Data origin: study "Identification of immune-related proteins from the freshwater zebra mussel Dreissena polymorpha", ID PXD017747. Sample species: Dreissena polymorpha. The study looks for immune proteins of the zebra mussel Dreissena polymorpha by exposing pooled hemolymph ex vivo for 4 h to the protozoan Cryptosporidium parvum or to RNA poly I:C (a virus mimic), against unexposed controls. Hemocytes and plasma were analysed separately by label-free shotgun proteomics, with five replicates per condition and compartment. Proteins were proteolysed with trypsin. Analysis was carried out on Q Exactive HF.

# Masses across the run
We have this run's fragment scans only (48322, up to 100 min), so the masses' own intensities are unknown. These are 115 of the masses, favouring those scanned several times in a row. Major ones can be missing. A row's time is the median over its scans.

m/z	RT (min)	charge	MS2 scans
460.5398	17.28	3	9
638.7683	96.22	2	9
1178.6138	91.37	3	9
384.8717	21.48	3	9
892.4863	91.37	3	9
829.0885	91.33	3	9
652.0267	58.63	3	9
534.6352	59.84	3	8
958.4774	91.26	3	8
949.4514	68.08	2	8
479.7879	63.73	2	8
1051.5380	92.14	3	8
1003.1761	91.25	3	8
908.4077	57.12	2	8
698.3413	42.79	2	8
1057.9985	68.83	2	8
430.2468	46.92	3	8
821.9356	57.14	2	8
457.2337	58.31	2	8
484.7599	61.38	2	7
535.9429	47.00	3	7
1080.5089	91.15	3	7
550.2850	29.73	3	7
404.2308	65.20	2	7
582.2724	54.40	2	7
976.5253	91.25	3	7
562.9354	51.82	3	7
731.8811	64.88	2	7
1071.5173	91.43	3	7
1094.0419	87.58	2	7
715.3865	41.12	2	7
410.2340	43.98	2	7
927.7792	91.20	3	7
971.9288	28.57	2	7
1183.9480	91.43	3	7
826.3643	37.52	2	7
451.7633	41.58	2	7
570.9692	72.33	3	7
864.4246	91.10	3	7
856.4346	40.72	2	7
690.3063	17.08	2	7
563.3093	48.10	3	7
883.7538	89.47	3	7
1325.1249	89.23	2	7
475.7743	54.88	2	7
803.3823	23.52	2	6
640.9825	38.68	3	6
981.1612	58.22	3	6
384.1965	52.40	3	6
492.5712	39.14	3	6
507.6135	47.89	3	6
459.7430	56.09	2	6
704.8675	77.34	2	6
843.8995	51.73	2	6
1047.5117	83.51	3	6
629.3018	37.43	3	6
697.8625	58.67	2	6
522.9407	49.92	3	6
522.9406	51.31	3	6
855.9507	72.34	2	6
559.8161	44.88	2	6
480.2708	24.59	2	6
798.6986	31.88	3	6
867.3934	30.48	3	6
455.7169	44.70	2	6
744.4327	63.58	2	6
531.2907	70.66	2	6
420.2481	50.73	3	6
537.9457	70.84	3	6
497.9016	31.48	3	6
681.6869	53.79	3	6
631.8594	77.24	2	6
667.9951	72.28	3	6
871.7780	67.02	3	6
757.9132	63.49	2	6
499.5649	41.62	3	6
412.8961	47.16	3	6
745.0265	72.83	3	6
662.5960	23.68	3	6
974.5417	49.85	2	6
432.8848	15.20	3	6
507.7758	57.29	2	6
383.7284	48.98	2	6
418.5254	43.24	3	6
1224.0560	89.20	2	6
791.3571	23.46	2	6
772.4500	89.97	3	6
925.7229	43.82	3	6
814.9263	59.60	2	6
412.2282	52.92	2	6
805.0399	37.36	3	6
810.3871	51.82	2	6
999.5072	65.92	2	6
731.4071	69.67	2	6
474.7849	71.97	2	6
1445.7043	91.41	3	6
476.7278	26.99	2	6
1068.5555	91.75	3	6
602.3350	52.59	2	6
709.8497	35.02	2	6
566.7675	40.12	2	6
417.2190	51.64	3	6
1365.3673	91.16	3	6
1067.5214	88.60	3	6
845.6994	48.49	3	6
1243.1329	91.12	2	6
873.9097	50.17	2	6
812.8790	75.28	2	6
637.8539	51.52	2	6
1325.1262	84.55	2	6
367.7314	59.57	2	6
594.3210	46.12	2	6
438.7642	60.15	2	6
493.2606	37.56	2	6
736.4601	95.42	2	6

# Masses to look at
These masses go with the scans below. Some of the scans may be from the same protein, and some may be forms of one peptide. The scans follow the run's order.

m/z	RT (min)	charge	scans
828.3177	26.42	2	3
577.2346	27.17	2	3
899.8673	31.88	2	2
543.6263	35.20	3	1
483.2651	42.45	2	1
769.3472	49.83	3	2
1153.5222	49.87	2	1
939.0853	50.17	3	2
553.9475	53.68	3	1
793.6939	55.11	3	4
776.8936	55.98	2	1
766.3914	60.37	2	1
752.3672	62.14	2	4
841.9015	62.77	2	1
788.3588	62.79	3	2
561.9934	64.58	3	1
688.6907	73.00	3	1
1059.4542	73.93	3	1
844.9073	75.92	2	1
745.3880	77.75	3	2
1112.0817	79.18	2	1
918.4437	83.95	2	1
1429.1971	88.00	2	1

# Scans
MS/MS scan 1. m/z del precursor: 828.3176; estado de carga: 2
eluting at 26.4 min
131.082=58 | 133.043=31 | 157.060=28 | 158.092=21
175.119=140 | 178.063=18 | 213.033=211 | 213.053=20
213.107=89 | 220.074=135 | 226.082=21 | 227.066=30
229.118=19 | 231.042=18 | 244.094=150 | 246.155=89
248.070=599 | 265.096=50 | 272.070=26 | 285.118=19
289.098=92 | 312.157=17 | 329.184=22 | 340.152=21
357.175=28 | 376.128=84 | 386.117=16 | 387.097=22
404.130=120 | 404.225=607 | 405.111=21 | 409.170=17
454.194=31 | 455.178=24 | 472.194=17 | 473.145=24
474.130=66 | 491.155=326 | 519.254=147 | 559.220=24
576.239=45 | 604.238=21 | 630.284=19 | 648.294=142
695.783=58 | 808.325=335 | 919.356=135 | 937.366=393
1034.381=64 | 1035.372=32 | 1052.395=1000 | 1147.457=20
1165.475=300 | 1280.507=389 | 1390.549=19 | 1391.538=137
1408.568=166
Peaks accounted for:
ion	m/z
y1	175.119
y2	246.155
y4	404.225
y5	519.254
y6	648.294
y7	808.325
y8	937.366
y9	1052.395
y10	1165.475
y11	1280.507
y12	1408.568
b2	248.070
b3	376.128
b4	491.155
b5	604.238
y1-NH3	158.092
y6-H2O	630.284
y8-H2O	919.356
y9-H2O	1034.381
y9-NH3	1035.372
y10-H2O	1147.457
y12-H2O	1390.549
y12-NH3	1391.538
y12-H2O^2	695.783
b4-H2O	473.145
b4-NH3	474.130
a2	220.074
DI internal	229.118
QD internal	244.094
C[+57.0215]Q internal	289.098
QDI internal	357.175
immonium C(cam)	133.043
Peptide matches: {"SC[+57.0215]QDIDEC[+57.0215]EDGTAR": "99%"}
Source protein: EGF-like domain-containing protein (DPMN_004896, A0A9D4MSG1)

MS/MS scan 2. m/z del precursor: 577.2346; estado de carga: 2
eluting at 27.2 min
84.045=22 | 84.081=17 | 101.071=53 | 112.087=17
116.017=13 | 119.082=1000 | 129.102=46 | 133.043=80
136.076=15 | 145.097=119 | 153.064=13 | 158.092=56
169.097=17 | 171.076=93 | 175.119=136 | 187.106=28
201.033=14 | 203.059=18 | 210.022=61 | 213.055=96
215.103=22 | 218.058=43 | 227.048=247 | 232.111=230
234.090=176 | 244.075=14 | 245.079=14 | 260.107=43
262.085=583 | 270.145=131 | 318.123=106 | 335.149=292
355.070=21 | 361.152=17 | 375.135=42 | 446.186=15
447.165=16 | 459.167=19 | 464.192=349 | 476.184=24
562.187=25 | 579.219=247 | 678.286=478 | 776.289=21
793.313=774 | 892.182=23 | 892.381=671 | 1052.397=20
Peaks accounted for:
ion	m/z
y1	175.119
y2	335.149
y3	464.192
y4	579.219
y5	678.286
y6	793.313
y7	892.381
b2	262.085
b3	361.152
b4	476.184
y1-NH3	158.092
y2-NH3	318.123
y3-H2O	446.186
y3-NH3	447.165
y4-NH3	562.187
y6-NH3	776.289
b2-H2O	244.075
a2	234.090
VD-CO internal	187.106
VD internal	215.103
C[+57.0215]V-CO internal	232.111
C[+57.0215]V internal	260.107
C[+57.0215]VD internal	375.135
immonium E-H2O	84.045
immonium R-NH3	112.087
immonium C(cam)	133.043
Peptide matches: {"TC[+57.0215]VDVDEC[+57.0215]R": "99%"}
Source protein: EGF-like domain-containing protein (DPMN_004896, A0A9D4MSG1)

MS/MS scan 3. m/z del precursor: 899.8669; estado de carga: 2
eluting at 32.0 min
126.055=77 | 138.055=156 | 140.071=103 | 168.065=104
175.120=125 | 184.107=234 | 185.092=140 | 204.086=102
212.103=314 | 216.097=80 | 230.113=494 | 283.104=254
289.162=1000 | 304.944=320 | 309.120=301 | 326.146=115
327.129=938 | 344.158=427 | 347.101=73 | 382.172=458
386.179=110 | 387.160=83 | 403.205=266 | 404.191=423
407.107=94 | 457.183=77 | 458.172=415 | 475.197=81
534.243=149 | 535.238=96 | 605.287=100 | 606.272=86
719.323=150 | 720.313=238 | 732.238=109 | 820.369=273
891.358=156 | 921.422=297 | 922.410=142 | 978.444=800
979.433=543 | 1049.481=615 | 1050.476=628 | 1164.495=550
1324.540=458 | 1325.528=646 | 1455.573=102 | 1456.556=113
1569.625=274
Peaks accounted for:
ion	m/z
y1	175.120
y3	289.162
y4	403.205
y5	534.243
y6	605.287
y7	719.323
y8	820.369
y9	921.422
y10	978.444
y11	1049.481
y12	1164.495
y13	1324.540
y14	1455.573
y15	1569.625
b2	230.113
b3	344.158
b4	475.197
y4-NH3	386.179
b2-H2O	212.103
b3-H2O	326.146
b3-NH3	327.129
b4-H2O	457.183
b4-NH3	458.172
b6-H2O	732.238
precursor-NH3^2	891.358
TN internal	216.097
C[+57.0215]DA internal	347.101
MC[+57.0215]D internal	407.107
y11 M+1	1050.476
Peptide matches: {"QTNMC[+57.0215]DAGTTNAMNGGR": "99%"}
Source protein: EGF-like domain-containing protein (DPMN_004896, A0A9D4MSG1)

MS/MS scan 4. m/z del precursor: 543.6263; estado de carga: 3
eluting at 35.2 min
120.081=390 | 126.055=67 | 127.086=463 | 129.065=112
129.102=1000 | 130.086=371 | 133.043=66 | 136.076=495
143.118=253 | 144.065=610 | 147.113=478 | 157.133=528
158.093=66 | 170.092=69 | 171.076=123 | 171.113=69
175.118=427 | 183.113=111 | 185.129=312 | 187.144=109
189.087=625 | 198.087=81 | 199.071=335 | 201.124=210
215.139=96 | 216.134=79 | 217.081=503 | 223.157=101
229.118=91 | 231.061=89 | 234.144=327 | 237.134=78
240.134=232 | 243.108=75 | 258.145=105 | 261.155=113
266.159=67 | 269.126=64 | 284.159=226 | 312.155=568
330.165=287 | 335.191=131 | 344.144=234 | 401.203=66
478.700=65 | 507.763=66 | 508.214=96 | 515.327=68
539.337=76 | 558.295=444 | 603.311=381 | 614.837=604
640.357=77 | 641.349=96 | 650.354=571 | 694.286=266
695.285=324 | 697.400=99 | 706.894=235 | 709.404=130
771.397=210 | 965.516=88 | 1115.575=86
Peaks accounted for:
ion	m/z
y1	147.113
y2	234.144
y3	335.191
y6	603.311
y8	771.397
y10^2	507.763
y11	1115.575
y11^2	558.295
y12^2	614.837
y13^2	650.354
y14^2	706.894
b2	217.081
b3	330.165
b4	401.203
y1-H2O	129.102
y1-NH3	130.086
y2-H2O	216.134
y13-H2O^2	641.349
b2-H2O	199.071
b3-H2O	312.155
a2	189.087
LA-CO internal	157.133
LA internal	185.129
TL-CO internal	187.144
TL internal	215.139
PGN internal	269.126
Peptide matches: {"DTLAITSRPAPGNTSK": "99%"}
Source protein: VWFD domain-containing protein (DPMN_083580, A0A9D3YA56)

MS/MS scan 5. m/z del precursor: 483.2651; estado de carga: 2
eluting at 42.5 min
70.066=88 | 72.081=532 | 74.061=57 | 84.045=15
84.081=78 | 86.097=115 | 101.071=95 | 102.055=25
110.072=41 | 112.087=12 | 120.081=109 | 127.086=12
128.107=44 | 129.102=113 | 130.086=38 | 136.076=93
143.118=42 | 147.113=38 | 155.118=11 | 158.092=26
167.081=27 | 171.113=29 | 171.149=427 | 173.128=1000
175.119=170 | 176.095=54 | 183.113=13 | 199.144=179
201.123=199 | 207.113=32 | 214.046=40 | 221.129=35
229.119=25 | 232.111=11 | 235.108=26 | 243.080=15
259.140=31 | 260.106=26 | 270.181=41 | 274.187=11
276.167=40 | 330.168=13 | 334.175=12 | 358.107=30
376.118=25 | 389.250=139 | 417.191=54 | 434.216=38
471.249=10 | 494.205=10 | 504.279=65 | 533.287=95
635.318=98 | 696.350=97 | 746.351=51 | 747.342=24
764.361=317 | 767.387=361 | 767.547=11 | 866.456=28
Peaks accounted for:
ion	m/z
y1	175.119
y2	274.187
y3	434.216
y4	533.287
y5	696.350
y6	767.387
y7	866.456
b2	199.144
b3	270.181
y1-NH3	158.092
y3-NH3	417.191
a2	171.149
VAY internal	334.175
AYVC[+57.0215] internal	494.205
immonium V	72.081
immonium R-NH3	112.087
immonium Y	136.076
Peptide matches: {"VVAYVC[+57.0215]VR": "99%"}
Source protein: VWFD domain-containing protein (DPMN_083580, A0A9D3YA56)

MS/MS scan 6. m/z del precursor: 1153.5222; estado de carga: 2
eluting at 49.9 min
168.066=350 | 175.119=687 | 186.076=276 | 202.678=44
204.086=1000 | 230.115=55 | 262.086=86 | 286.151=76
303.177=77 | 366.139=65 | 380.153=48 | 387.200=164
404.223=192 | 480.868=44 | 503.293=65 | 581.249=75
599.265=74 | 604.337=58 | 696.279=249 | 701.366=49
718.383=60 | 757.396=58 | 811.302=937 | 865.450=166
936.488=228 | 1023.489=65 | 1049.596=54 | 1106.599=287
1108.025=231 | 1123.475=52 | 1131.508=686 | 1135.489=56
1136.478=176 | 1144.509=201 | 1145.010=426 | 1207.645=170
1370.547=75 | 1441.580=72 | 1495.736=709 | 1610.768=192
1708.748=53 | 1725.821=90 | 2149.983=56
Peaks accounted for:
ion	m/z
y1	175.119
y2	303.177
y3	404.223
y4	503.293
y5	604.337
y6	718.383
y7	865.450
y8	936.488
y10	1106.599
y11	1207.645
y13	1495.736
y14	1610.768
b2	262.086
b4	581.249
b5	696.279
b6	811.302
b11	1370.547
b12	1441.580
y2-NH3	286.151
y3-NH3	387.200
y15-NH3	1708.748
precursor-H2O^2	1144.509
precursor-NH3^2	1145.010
QT internal	230.115
Peptide matches: {"TC[+57.0215]YRDDC[+57.0215]QTGLAFNTVTQR": "99%"}
Source protein: EGF-like domain-containing protein (DPMN_004896, A0A9D4MSG1)

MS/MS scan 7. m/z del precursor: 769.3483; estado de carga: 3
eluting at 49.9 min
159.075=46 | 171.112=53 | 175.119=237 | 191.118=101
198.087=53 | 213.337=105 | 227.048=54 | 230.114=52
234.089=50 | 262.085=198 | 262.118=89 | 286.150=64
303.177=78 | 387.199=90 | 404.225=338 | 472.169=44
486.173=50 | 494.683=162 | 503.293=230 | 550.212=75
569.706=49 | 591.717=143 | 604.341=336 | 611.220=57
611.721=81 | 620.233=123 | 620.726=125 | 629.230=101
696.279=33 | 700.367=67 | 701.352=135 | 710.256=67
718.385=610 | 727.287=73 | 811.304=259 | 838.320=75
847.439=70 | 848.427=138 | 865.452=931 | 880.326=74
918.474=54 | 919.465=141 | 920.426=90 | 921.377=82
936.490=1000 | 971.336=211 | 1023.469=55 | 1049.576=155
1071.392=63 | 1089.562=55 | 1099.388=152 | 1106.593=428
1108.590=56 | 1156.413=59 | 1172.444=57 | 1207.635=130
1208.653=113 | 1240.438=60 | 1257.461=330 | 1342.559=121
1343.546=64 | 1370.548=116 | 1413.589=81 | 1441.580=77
Same neutral mass as scan 6, at another charge and at about the same time. The peaks in common include that scan's y3, y4, y5, y6, y7, y8, y10 and y11.
Peaks accounted for:
ion	m/z
y1	175.119
y2	303.177
y3	404.225
y4	503.293
y5	604.341
y6	718.385
y7	865.452
y8	936.490
y9	1049.576
y10	1106.593
y11	1207.635
b2	262.085
b5	696.279
b6	811.304
b7	971.336
b7^2	486.173
b8	1099.388
b10	1257.461
b10^2	629.230
b11	1370.548
b12	1441.580
y2-NH3	286.150
y3-NH3	387.199
y6-H2O	700.367
y6-NH3	701.352
y7-H2O	847.439
y7-NH3	848.427
y8-H2O	918.474
y8-NH3	919.465
y10-NH3	1089.562
b9-H2O^2	591.717
b10-NH3	1240.438
b10-H2O^2	620.233
b10-NH3^2	620.726
a2	234.089
a8	1071.392
a11	1342.559
a12	1413.589
TG internal	159.075
GL internal	171.112
QT internal	230.114
FN internal	262.118
Peptide matches: {"TC[+57.0215]YRDDC[+57.0215]QTGLAFNTVTQR": "99%"}
Source protein: EGF-like domain-containing protein (DPMN_004896, A0A9D4MSG1)

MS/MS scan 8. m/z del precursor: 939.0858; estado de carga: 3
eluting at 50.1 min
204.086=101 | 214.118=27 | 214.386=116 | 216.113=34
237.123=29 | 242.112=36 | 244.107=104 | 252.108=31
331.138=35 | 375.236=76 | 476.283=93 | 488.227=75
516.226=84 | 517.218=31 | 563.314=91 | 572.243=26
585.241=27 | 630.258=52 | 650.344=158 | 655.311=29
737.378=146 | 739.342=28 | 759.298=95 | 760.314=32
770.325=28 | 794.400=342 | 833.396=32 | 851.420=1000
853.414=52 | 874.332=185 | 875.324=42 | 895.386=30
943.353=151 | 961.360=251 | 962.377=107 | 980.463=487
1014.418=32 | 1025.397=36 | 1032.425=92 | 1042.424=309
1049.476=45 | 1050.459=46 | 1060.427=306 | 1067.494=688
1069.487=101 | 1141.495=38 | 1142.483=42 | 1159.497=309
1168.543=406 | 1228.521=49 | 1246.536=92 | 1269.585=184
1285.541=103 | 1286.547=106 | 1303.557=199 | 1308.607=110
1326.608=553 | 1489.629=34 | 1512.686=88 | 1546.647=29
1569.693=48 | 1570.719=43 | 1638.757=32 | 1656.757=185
Peaks accounted for:
ion	m/z
y3	375.236
y4	476.283
y5	563.314
y6	650.344
y7	737.378
y8	794.400
y9	851.420
y10	980.463
y11	1067.494
y12	1168.543
y13	1269.585
y14	1326.608
y15	1512.686
y16	1569.693
y17	1656.757
b4	516.226
b5	630.258
b6	759.298
b7	874.332
b8	961.360
b9	1060.427
b10	1159.497
b11	1246.536
b12	1303.557
b13	1489.629
b14	1546.647
y11-H2O	1049.476
y11-NH3	1050.459
y14-H2O	1308.607
b8-H2O	943.353
b9-H2O	1042.424
b10-H2O	1141.495
b10-NH3	1142.483
b11-H2O	1228.521
b12-H2O	1285.541
a2	237.123
a4	488.227
GW-CO internal	216.113
GW internal	244.107
NH internal	252.108
SGW internal	331.138
b12-H2O M+1	1286.547
Peptide matches: {"TYNHNEDSVVSGWGTTSEGGSSSTSLR": "99%"}
Source protein: Peptidase S1 domain-containing protein (DPMN_035488, A0A9D4M8W1)

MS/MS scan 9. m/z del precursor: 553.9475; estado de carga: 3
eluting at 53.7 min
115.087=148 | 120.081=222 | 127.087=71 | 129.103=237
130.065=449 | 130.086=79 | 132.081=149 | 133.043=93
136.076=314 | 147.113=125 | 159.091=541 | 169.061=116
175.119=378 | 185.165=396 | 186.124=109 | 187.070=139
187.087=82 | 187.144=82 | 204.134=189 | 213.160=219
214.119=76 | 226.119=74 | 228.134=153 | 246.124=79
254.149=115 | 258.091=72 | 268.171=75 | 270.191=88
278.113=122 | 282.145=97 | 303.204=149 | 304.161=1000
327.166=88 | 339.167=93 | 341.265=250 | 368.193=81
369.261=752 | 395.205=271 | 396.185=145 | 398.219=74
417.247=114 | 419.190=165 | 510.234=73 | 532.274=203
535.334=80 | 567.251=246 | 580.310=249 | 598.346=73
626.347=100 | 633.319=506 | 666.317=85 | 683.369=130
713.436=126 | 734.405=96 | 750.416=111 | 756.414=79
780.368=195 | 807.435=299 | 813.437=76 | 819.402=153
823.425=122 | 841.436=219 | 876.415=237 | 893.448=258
Peaks accounted for:
ion	m/z
y1	175.119
y2	304.161
y3	419.190
y4	532.274
y5	633.319
y6	819.402
y7	876.415
b2	270.191
b3	369.261
b5	626.347
b6	683.369
b8	841.436
b2-NH3^2	127.087
b8-H2O	823.425
a3	341.265
a5	598.346
a8	813.437
IV-CO internal	185.165
IV internal	213.160
PC[+57.0215] internal	258.091
immonium C(cam)	133.043
immonium W	159.091
Peptide matches: {"RIVPC[+57.0215]GTGWTLDER": "99%"}
Source protein: EGF-like domain-containing protein (DPMN_004896, A0A9D4MSG1)

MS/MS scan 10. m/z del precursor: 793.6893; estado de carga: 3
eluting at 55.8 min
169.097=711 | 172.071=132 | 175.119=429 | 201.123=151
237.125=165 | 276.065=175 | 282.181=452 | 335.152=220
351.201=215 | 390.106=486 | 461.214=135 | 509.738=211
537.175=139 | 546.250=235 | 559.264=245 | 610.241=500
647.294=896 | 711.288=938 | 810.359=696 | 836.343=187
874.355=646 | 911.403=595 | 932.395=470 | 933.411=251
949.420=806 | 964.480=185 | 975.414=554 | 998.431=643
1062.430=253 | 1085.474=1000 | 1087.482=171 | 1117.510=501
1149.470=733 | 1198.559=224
Peaks accounted for:
ion	m/z
y1	175.119
y2	335.152
y4	610.241
y5	711.288
y6	874.355
y7	975.414
y8	1062.430
y9	1149.470
b2	276.065
b3	390.106
b4	537.175
b7	836.343
b8	949.420
b10	1117.510
b10^2	559.264
y4-CH4SO	546.250
y5-CH4SO	647.294
y6-CH4SO	810.359
y7-CH4SO	911.403
y8-CH4SO	998.431
y9-CH4SO	1085.474
y10-CH4SO	1198.559
b8-NH3	932.395
PA internal	169.097
GN internal	172.071
LS internal	201.123
LPA internal	282.181
Peptide matches: {"C[+57.0215]DNFKGNLPALSSTYTQM[+15.9949]C[+57.0215]R": "99%"}
Source protein: EGF-like domain-containing protein (DPMN_004896, A0A9D4MSG1)

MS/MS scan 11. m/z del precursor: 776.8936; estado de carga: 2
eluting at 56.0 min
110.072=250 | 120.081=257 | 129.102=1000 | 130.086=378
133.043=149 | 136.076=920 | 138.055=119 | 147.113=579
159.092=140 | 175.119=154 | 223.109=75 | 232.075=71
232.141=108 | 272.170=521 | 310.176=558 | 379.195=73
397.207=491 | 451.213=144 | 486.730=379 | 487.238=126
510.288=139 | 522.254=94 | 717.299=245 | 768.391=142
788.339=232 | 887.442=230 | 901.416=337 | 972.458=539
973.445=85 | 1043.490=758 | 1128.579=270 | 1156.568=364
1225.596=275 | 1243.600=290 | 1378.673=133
Peaks accounted for:
ion	m/z
y1	147.113
y2	310.176
y3	397.207
y4	510.288
b2	232.075
b4	487.238
b6	717.299
b7	788.339
b8	901.416
b8^2	451.213
b9	972.458
b9^2	486.730
b10	1043.490
b10^2	522.254
b11	1156.568
b12	1243.600
y1-H2O	129.102
y1-NH3	130.086
y3-H2O	379.195
b12-H2O	1225.596
a1	133.043
a11	1128.579
precursor-NH3^2	768.391
immonium Y	136.076
Peptide matches: {"C[+57.0215]AVRDDALAALSYK": "99%"}
Source protein: EGF-like domain-containing protein (DPMN_004896, A0A9D4MSG1)

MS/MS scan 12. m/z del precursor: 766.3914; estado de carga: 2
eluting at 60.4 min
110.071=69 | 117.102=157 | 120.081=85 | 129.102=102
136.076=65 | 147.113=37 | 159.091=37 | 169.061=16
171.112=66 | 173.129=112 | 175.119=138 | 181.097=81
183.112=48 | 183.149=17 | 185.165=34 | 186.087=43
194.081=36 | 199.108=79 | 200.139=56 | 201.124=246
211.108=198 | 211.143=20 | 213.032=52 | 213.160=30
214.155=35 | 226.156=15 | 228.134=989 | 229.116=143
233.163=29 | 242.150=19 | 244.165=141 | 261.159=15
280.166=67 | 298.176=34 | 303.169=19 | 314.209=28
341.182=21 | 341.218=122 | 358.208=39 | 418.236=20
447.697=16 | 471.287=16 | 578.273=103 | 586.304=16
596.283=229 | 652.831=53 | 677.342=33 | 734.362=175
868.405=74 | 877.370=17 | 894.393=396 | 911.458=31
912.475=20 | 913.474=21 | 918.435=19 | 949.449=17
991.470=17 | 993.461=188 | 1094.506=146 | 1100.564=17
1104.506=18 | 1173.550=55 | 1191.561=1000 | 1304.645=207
Peaks accounted for:
ion	m/z
y1	175.119
y4	418.236
y5	578.273
y6	677.342
y7	734.362
y8	894.393
y8^2	447.697
y9	993.461
y10	1094.506
y11	1191.561
y11^2	596.283
y12	1304.645
y12^2	652.831
b2	228.134
b3	341.218
y8-NH3	877.370
y11-H2O	1173.550
b2-NH3	211.108
a2	200.139
PT-CO internal	171.112
TV-CO internal	173.129
PT-H2O internal	181.097
TV-H2O internal	183.112
LP-CO internal	183.149
PT internal	199.108
TV internal	201.124
LP internal	211.143
QL-CO internal	214.155
QL internal	242.150
PTV-H2O internal	280.166
PTV internal	298.176
Peptide matches: {"VQLPTVC[+57.0215]GVC[+57.0215]GSVR": "99%"}
Source protein: VWFD domain-containing protein (DPMN_083580, A0A9D3YA56)

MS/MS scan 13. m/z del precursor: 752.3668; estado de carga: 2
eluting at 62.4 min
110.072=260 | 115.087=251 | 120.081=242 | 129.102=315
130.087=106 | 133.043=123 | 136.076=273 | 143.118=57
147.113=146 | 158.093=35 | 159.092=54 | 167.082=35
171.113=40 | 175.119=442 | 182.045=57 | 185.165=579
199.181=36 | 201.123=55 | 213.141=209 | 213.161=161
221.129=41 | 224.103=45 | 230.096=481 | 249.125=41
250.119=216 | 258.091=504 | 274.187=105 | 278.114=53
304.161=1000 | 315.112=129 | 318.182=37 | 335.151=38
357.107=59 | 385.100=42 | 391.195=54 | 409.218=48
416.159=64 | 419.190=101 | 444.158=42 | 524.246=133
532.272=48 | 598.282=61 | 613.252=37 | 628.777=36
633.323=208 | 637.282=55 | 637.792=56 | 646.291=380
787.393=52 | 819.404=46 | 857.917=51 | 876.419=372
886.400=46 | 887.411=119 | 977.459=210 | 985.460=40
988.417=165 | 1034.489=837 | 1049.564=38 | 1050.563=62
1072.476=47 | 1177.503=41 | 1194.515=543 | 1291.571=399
Relative to scan 9, the neutral mass is about 156.10 Da lighter. Recurring here: that scan's y1, y2, y3, y4, y5, y6 and y7. Shifted by that mass: scan 9's b3 to 213.161 (b2 here).
Peaks accounted for:
ion	m/z
y1	175.119
y2	304.161
y3	419.190
y4	532.272
y5	633.323
y6	819.404
y7	876.419
y8	977.459
y9	1034.489
y10	1194.515
y11	1291.571
y11^2	646.291
b2	213.161
y1-NH3	158.093
y10-NH3	1177.503
y11-H2O^2	637.282
a2	185.165
PC[+57.0215]-CO internal	230.096
PC[+57.0215] internal	258.091
PC[+57.0215]G internal	315.112
PC[+57.0215]GT internal	416.159
immonium C(cam)	133.043
immonium W	159.092
Peptide matches: {"IVPC[+57.0215]GTGWTLDER": "99%"}
Source protein: EGF-like domain-containing protein (DPMN_004896, A0A9D4MSG1)

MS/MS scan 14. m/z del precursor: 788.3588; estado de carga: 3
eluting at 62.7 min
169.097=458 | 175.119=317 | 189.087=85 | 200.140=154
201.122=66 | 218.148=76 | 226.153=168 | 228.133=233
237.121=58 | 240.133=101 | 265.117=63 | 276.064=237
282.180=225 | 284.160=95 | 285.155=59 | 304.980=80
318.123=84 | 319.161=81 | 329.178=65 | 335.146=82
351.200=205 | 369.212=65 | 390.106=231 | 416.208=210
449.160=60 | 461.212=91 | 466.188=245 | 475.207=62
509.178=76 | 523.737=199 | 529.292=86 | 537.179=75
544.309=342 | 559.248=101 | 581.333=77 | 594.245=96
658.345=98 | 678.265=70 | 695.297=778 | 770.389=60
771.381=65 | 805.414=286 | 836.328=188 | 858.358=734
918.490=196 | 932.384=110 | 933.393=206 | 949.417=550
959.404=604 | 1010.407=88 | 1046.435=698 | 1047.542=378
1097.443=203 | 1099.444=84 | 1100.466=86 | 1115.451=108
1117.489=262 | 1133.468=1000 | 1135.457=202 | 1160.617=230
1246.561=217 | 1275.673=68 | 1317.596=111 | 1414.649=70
Against scan 10, this peptide measures about 15.99 Da lighter. Shared peaks include that scan's b2, b3, b4, b7, b8, b10, y1 and y2. Moved by the same mass: scan 10's y4 to 594.245, y5 to 695.297, y6 to 858.358, y7 to 959.404, y8 to 1046.435.
Peaks accounted for:
ion	m/z
y1	175.119
y2	335.146
y3	466.188
y4	594.245
y5	695.297
y6	858.358
y7	959.404
y8	1046.435
y9	1133.468
y10	1246.561
y11	1317.596
y12	1414.649
b2	276.064
b3	390.106
b4	537.179
b7	836.328
b8	949.417
b8^2	475.207
b9^2	523.737
b10	1117.489
b10^2	559.248
y2-NH3	318.123
y3-NH3	449.160
y5-NH3	678.265
y9-H2O	1115.451
b8-NH3	932.384
b10-NH3	1100.466
a4	509.178
PA internal	169.097
NL-CO internal	200.140
LS internal	201.122
NL internal	228.133
TY-CO internal	237.121
TY internal	265.117
LPA internal	282.180
GNL internal	285.155
PALS internal	369.212
Peptide matches: {"C[+57.0215]DNFKGNLPALSSTYTQMC[+57.0215]R": "99%"}
Source protein: EGF-like domain-containing protein (DPMN_004896, A0A9D4MSG1)
Probably co-isolated: STLNIEIFNPKGDK, charge 2, m/z 788.42; its peaks: b2 189.087, y3 319.161, b5 529.292, y5 544.309, y6 658.345, y7 805.414, b8 918.490, y9 1047.542

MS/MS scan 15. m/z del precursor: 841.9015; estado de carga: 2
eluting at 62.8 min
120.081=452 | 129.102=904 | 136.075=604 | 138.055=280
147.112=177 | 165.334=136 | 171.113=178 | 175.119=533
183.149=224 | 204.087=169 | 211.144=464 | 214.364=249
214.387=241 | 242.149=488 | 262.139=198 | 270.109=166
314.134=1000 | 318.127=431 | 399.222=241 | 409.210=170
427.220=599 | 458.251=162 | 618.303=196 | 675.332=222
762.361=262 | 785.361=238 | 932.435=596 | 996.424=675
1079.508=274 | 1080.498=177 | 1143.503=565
Peaks accounted for:
ion	m/z
y1	147.112
y2	262.139
y6	618.303
y7	675.332
y8	762.361
y10	996.424
y11	1143.503
y15^2	785.361
b2	211.144
b4	427.220
y1-H2O	129.102
y10-CH4SO	932.435
b4-H2O	409.210
a2	183.149
a4	399.222
PTD internal	314.134
immonium F	120.081
Peptide matches: {"IPTDLFSM[+15.9949]SGPSTADK": "99%"}
Source protein: EGF-like domain-containing protein (DPMN_004896, A0A9D4MSG1)

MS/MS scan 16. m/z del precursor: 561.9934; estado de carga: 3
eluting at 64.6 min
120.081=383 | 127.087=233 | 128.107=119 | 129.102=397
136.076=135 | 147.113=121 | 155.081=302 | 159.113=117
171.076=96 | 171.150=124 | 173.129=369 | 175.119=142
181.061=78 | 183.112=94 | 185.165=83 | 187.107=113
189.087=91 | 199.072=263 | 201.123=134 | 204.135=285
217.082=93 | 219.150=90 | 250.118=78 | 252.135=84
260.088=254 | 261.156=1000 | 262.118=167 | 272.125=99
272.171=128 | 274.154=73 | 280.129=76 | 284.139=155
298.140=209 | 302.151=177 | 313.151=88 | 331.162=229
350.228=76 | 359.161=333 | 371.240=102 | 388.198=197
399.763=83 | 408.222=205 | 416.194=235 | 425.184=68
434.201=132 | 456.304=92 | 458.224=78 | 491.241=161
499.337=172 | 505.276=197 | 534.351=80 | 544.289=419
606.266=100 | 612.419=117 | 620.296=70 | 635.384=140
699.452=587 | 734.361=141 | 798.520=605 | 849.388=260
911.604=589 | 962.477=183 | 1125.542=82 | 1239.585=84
Peaks accounted for:
ion	m/z
y1	175.119
y2	272.171
y3	371.240
y4	499.337
y5	612.419
y6	699.452
y6^2	350.228
y7	798.520
y7^2	399.763
y8	911.604
y8^2	456.304
y10^2	534.351
y12^2	635.384
b2	217.082
b2-H2O	199.072
b3-H2O	298.140
a2	189.087
SDG internal	260.088
DGV internal	272.125
Peptide matches: {"ESVVSDGVIVSIKVPR": "99%"}
Source protein: VWFD domain-containing protein (DPMN_083580, A0A9D3YA56)

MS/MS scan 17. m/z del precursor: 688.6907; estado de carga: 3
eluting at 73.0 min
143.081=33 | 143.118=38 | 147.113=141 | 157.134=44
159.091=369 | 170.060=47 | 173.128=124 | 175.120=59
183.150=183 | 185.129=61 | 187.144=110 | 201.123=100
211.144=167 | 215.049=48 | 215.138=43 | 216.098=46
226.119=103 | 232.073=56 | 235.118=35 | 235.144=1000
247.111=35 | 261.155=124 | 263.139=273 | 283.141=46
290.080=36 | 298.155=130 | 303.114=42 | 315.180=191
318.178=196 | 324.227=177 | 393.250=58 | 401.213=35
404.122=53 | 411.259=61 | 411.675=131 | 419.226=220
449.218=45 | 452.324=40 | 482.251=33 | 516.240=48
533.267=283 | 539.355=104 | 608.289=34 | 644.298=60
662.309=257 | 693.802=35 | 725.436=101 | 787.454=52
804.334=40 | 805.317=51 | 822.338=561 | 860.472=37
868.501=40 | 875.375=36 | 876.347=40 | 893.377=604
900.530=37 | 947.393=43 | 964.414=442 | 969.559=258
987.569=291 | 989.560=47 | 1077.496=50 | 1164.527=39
Peaks accounted for:
ion	m/z
y1	147.113
y2	261.155
y3	318.178
y4	419.226
y5	533.267
y6	662.309
y7	822.338
y7^2	411.675
y8	893.377
y9	964.414
y10	1077.496
y11	1164.527
b2	263.139
b3	449.218
b6	787.454
b7	900.530
b8	987.569
y4-H2O	401.213
y5-NH3	516.240
y6-H2O	644.298
y7-H2O	804.334
y7-NH3	805.317
y8-H2O	875.375
y8-NH3	876.347
y9-NH3	947.393
b8-H2O	969.559
a2	235.144
AA internal	143.081
LA-CO internal	157.134
LS-CO internal	173.128
PL-CO internal	183.150
LA internal	185.129
LS internal	201.123
PL internal	211.144
NT internal	216.098
AC[+57.0215] internal	232.073
C[+57.0215]E internal	290.080
AAC[+57.0215] internal	303.114
WK internal	315.180
PLL internal	324.227
C[+57.0215]EN internal	404.122
PLLS internal	411.259
KPLL internal	452.324
immonium W	159.091
Peptide matches: {"YVWKPLLSLAAC[+57.0215]ENTGNK": "99%"}
Source protein: Peptidase S1 domain-containing protein (DPMN_035488, A0A9D4M8W1)

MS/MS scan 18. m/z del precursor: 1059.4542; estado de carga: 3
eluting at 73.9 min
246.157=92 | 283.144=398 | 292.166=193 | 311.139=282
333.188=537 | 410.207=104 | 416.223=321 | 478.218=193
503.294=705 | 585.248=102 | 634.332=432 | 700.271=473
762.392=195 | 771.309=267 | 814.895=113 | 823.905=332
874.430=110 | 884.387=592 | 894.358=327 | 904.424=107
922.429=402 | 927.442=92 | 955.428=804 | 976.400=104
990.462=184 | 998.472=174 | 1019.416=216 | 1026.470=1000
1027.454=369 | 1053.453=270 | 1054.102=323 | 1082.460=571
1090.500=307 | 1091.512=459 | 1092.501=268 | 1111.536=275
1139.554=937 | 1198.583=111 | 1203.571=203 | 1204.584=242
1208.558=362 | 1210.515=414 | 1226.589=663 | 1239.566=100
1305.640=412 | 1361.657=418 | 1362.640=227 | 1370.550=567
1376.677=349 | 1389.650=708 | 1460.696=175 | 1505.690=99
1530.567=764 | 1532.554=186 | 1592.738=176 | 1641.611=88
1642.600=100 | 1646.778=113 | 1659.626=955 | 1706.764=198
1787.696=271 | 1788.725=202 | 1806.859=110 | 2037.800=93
Peaks accounted for:
ion	m/z
y2	246.157
y3	333.188
y5	503.294
y6	634.332
y7	762.392
y8	922.429
y9	1082.460
y10	1210.515
y11	1370.550
y12	1530.567
y13	1659.626
y14	1787.696
y14^2	894.358
y16	2037.800
y16^2	1019.416
b5	585.248
b6	700.271
b7	771.309
b8	884.387
b9	955.428
b9^2	478.218
b10	1026.470
b11	1139.554
b12	1226.589
b13	1389.650
b15	1646.778
b15^2	823.905
y8-H2O	904.424
y13-H2O	1641.611
y13-NH3	1642.600
b12-H2O	1208.558
b15-H2O^2	814.895
a9	927.442
a10	998.472
a12	1198.583
a13	1361.657
precursor-H2O^3	1053.453
YK internal	292.166
Peptide matches: {"C[+39.9949]AVRDDALAALSYKEC[+57.0215]C[+57.0215]QC[+57.0215]C[+57.0215]QMGLSAR": "70%"}
Source protein: EGF-like domain-containing protein (DPMN_004896, A0A9D4MSG1), if the peptide is right

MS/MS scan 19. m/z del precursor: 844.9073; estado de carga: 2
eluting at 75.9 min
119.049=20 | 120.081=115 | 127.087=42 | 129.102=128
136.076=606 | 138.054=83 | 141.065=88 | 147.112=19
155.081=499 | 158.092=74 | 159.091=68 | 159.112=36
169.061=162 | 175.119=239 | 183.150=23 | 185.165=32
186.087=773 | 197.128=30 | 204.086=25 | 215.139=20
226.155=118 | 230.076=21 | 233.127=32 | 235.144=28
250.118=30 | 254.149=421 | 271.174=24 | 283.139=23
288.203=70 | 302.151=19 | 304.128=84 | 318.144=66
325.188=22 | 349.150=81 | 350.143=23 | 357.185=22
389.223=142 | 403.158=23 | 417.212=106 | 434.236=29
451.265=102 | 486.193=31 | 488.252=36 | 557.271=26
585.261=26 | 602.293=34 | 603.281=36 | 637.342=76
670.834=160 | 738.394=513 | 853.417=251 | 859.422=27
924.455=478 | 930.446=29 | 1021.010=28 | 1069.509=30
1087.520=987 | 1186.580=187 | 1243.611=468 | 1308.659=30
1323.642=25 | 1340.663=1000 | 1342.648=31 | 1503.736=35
Peaks accounted for:
ion	m/z
y1	175.119
y2	288.203
y3	451.265
y4	637.342
y5	738.394
y6	853.417
y7	924.455
y8	1087.520
y9	1186.580
y10	1243.611
y11	1340.663
y11^2	670.834
y12	1503.736
b2	186.087
b3	349.150
b6	602.293
y2-NH3	271.174
y3-NH3	434.236
y8-H2O	1069.509
y11-NH3	1323.642
b2-NH3	169.061
b5-NH3	486.193
b6-NH3	585.261
a2	158.092
PG-CO internal	127.087
PG internal	155.081
PGV internal	254.149
YPG internal	318.144
DTW internal	403.158
YPGV internal	417.212
PGVYA internal	488.252
PGVYAD internal	603.281
immonium Y	136.076
immonium W	159.091
Peptide matches: {"ANYPGVYADTWYLR": "99%"}
Source protein: Peptidase S1 domain-containing protein (DPMN_035488, A0A9D4M8W1)

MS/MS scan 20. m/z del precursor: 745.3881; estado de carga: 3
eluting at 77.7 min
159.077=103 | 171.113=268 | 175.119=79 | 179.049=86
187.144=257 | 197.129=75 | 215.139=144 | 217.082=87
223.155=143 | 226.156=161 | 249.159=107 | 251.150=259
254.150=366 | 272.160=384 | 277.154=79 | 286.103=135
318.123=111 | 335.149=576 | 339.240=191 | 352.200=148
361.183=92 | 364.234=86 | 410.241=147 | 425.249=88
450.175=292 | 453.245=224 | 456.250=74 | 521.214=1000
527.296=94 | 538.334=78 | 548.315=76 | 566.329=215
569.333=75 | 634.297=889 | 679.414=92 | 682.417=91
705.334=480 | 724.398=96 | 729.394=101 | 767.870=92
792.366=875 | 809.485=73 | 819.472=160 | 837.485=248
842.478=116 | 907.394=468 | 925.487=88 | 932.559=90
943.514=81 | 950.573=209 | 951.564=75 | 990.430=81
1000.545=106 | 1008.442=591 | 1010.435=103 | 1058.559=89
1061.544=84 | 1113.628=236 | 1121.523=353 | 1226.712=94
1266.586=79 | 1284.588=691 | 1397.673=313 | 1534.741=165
Peaks accounted for:
ion	m/z
y1	179.049
y2	335.149
y3	450.175
y4	521.214
y5	634.297
y6	705.334
y7	792.366
y8	907.394
y9	1008.442
y10	1121.523
y11	1284.588
y12	1397.673
y13	1534.741
y13^2	767.870
b2	171.113
b3	272.160
b8	837.485
b9	950.573
b10	1113.628
b11	1226.712
y2-NH3	318.123
y9-H2O	990.430
y11-H2O	1266.586
b3-H2O	254.150
b6-H2O	569.333
b7-H2O	682.417
b8-H2O	819.472
b8-H2O^2	410.241
b9-H2O	932.559
b10-H2O^2	548.315
a8	809.485
GT internal	159.077
TL-CO internal	187.144
TL-H2O internal	197.129
TL internal	215.139
TD internal	217.082
LH-CO internal	223.155
IY-CO internal	249.159
LH internal	251.150
IY internal	277.154
TLH internal	352.200
LHI internal	364.234
TTLH internal	453.245
LHIY internal	527.296
Peptide matches: {"LGTLTTLHIYLTDSALADRC[+57.0215]": "99%"}
Source protein: Uncharacterized protein (DPMN_165469, A0A9D4EVD6)

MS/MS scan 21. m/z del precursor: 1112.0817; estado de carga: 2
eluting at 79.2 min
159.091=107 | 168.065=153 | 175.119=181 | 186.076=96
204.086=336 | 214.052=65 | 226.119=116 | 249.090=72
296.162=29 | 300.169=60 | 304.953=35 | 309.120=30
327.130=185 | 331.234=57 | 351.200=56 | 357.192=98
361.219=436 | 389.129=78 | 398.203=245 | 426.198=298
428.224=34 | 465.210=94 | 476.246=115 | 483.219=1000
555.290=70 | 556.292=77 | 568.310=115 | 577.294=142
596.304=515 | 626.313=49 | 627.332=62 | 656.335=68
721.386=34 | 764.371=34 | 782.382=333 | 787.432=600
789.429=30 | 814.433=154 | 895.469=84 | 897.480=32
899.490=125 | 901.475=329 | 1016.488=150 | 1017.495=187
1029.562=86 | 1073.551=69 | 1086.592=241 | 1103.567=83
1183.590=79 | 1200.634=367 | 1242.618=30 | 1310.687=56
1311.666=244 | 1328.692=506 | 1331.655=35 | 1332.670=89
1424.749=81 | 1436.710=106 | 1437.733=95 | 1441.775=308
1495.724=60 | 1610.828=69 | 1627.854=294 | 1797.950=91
Peaks accounted for:
ion	m/z
y1	175.119
y3	361.219
y4	476.246
y5	577.294
y7	787.432
y8	901.475
y9	1029.562
y10	1086.592
y11	1200.634
y12	1328.692
y13	1441.775
y13^2	721.386
y14	1627.854
y14^2	814.433
y16	1797.950
y16^2	899.490
b4	327.130
b5	426.198
b6	483.219
b7	596.304
b8	782.382
b9	895.469
y12-H2O	1310.687
y12-NH3	1311.666
y12-NH3^2	656.335
y13-NH3	1424.749
y14-NH3	1610.828
b4-H2O	309.120
b6-H2O	465.210
b8-H2O	764.371
a5	398.203
a7	568.310
precursor-NH3^2	1103.567
LW internal	300.169
GLW internal	357.192
QNGK internal	428.224
immonium W	159.091
Peptide matches: {"[-17.0265]-QGTGVGLWIQNGKNPLTDSVR": "99%"}
Source protein: Uncharacterized protein (DPMN_165469, A0A9D4EVD6)

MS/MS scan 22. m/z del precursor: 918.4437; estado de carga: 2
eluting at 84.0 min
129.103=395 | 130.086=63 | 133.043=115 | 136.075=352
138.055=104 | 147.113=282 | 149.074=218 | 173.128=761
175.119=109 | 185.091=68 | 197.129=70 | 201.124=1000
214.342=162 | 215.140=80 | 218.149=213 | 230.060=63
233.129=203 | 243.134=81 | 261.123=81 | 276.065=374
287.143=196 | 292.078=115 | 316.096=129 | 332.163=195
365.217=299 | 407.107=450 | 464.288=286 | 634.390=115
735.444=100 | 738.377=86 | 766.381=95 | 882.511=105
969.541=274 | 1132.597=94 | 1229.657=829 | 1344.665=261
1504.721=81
Peaks accounted for:
ion	m/z
y1	147.113
y2	218.149
y3	365.217
y4	464.288
y6	634.390
y7	735.444
y8	882.511
y9	969.541
y10	1132.597
y11	1229.657
y12	1344.665
y13	1504.721
b2	201.124
b3	332.163
y1-H2O	129.103
y1-NH3	130.086
a2	173.128
PY-CO internal	233.129
PY internal	261.123
C[+57.0215]D internal	276.065
MC[+57.0215] internal	292.078
MC[+57.0215]D internal	407.107
immonium C(cam)	133.043
immonium Y	136.075
Peptide matches: {"SLMC[+57.0215]DPYSFTGIVFAK": "99%"}
Source protein: Uncharacterized protein (DPMN_031694, A0A9D4RJK0)

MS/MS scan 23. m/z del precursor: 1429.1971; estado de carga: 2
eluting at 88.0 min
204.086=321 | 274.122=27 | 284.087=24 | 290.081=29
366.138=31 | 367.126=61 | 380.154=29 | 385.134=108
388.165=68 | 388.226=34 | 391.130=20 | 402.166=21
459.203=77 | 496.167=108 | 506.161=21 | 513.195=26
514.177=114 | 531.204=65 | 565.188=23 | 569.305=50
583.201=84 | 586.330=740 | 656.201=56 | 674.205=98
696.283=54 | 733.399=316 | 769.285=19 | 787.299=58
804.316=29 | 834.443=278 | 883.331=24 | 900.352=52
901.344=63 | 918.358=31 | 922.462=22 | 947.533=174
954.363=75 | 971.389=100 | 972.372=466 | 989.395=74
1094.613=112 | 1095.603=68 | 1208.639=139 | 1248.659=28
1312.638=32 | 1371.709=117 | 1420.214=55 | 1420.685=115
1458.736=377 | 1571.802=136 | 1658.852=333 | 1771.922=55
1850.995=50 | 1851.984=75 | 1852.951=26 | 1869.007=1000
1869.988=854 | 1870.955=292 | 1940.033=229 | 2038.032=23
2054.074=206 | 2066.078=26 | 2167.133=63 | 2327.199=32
Peaks accounted for:
ion	m/z
y3	388.226
y5	586.330
y6	733.399
y7	834.443
y8	947.533
y9	1094.613
y10	1208.639
y11	1371.709
y12	1458.736
y13	1571.802
y14	1658.852
y15	1771.922
y16	1869.007
y17	1940.033
y18	2054.074
y19	2167.133
y20	2327.199
b4	402.166
b5	531.204
b7	804.316
b8	918.358
b9	989.395
y5-NH3	569.305
y16-H2O	1850.995
y16-NH3	1851.984
b3-NH3	284.087
b4-NH3	385.134
b5-H2O	513.195
b5-NH3	514.177
b6-NH3	674.205
b7-NH3	787.299
b8-H2O	900.352
b8-NH3	901.344
b9-H2O	971.389
b9-NH3	972.372
precursor-H2O^2	1420.214
precursor-NH3^2	1420.685
C[+57.0215]L internal	274.122
EC[+57.0215] internal	290.081
C[+57.0215]LN internal	388.165
TEC[+57.0215] internal	391.130
C[+57.0215]LNA internal	459.203
Peptide matches: {"QGDTEC[+57.0215]LNAPISLSYNFLTFPTNVR": "99%"}
Source protein: EGF-like domain-containing protein (DPMN_004896, A0A9D4MSG1)

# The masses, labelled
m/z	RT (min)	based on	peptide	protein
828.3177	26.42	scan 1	SC[+57.0215]QDIDEC[+57.0215]EDGTAR	EGF-like domain-containing protein (A0A9D4MSG1)
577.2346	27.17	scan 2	TC[+57.0215]VDVDEC[+57.0215]R	EGF-like domain-containing protein (A0A9D4MSG1)
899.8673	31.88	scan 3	QTNMC[+57.0215]DAGTTNAMNGGR	EGF-like domain-containing protein (A0A9D4MSG1)
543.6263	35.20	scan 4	DTLAITSRPAPGNTSK	VWFD domain-containing protein (A0A9D3YA56)
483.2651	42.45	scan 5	VVAYVC[+57.0215]VR	VWFD domain-containing protein (A0A9D3YA56)
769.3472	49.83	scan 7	TC[+57.0215]YRDDC[+57.0215]QTGLAFNTVTQR	EGF-like domain-containing protein (A0A9D4MSG1)
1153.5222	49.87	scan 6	TC[+57.0215]YRDDC[+57.0215]QTGLAFNTVTQR	EGF-like domain-containing protein (A0A9D4MSG1)
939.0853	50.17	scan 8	TYNHNEDSVVSGWGTTSEGGSSSTSLR	Peptidase S1 domain-containing protein (A0A9D4M8W1)
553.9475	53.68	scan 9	RIVPC[+57.0215]GTGWTLDER	EGF-like domain-containing protein (A0A9D4MSG1)
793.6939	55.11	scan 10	C[+57.0215]DNFKGNLPALSSTYTQM[+15.9949]C[+57.0215]R	EGF-like domain-containing protein (A0A9D4MSG1)
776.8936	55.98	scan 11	C[+57.0215]AVRDDALAALSYK	EGF-like domain-containing protein (A0A9D4MSG1)
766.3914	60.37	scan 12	VQLPTVC[+57.0215]GVC[+57.0215]GSVR	VWFD domain-containing protein (A0A9D3YA56)
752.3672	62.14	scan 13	IVPC[+57.0215]GTGWTLDER	EGF-like domain-containing protein (A0A9D4MSG1)
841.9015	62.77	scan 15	IPTDLFSM[+15.9949]SGPSTADK	EGF-like domain-containing protein (A0A9D4MSG1)
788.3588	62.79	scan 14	C[+57.0215]DNFKGNLPALSSTYTQMC[+57.0215]R	EGF-like domain-containing protein (A0A9D4MSG1)
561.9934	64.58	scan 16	ESVVSDGVIVSIKVPR	VWFD domain-containing protein (A0A9D3YA56)
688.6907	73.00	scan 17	YVWKPLLSLAAC[+57.0215]ENTGNK	Peptidase S1 domain-containing protein (A0A9D4M8W1)
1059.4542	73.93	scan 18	C[+39.9949]AVRDDALAALSYKEC[+57.0215]C[+57.0215]QC[+57.0215]C[+57.0215]QMGLSAR (uncertain)	EGF-like domain-containing protein (A0A9D4MSG1), if the peptide is right
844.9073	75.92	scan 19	ANYPGVYADTWYLR	Peptidase S1 domain-containing protein (A0A9D4M8W1)
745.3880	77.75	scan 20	LGTLTTLHIYLTDSALADRC[+57.0215]	Uncharacterized protein (A0A9D4EVD6)
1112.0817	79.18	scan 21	[-17.0265]-QGTGVGLWIQNGKNPLTDSVR	Uncharacterized protein (A0A9D4EVD6)
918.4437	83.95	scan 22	SLMC[+57.0215]DPYSFTGIVFAK	Uncharacterized protein (A0A9D4RJK0)
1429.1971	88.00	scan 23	QGDTEC[+57.0215]LNAPISLSYNFLTFPTNVR	EGF-like domain-containing protein (A0A9D4MSG1)

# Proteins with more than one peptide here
- Scans 1, 2, 3, 6, 7, 9, 10, 11, 13, 14, 15 and 23: 10 peptides of EGF-like domain-containing protein (DPMN_004896, A0A9D4MSG1). These scans cover residues 43-62, 74-104, 210-228, 303-316, 549-557, 594-607 and 657-697 of its 903 residues. Scan 18 may belong here too.
- Scans 4, 5, 12 and 16: 4 peptides of VWFD domain-containing protein (DPMN_083580, A0A9D3YA56). These scans cover residues 40-55, 122-151 and 244-251 of its 292 residues.
- Scans 8, 17 and 19: 3 peptides of Peptidase S1 domain-containing protein (DPMN_035488, A0A9D4M8W1). These scans cover residues 154-198 and 247-260 of its 267 residues.
- Scans 20 and 21: 2 peptides of Uncharacterized protein (DPMN_165469, A0A9D4EVD6). These scans cover residues 162-182 and 272-291 of its 291 residues.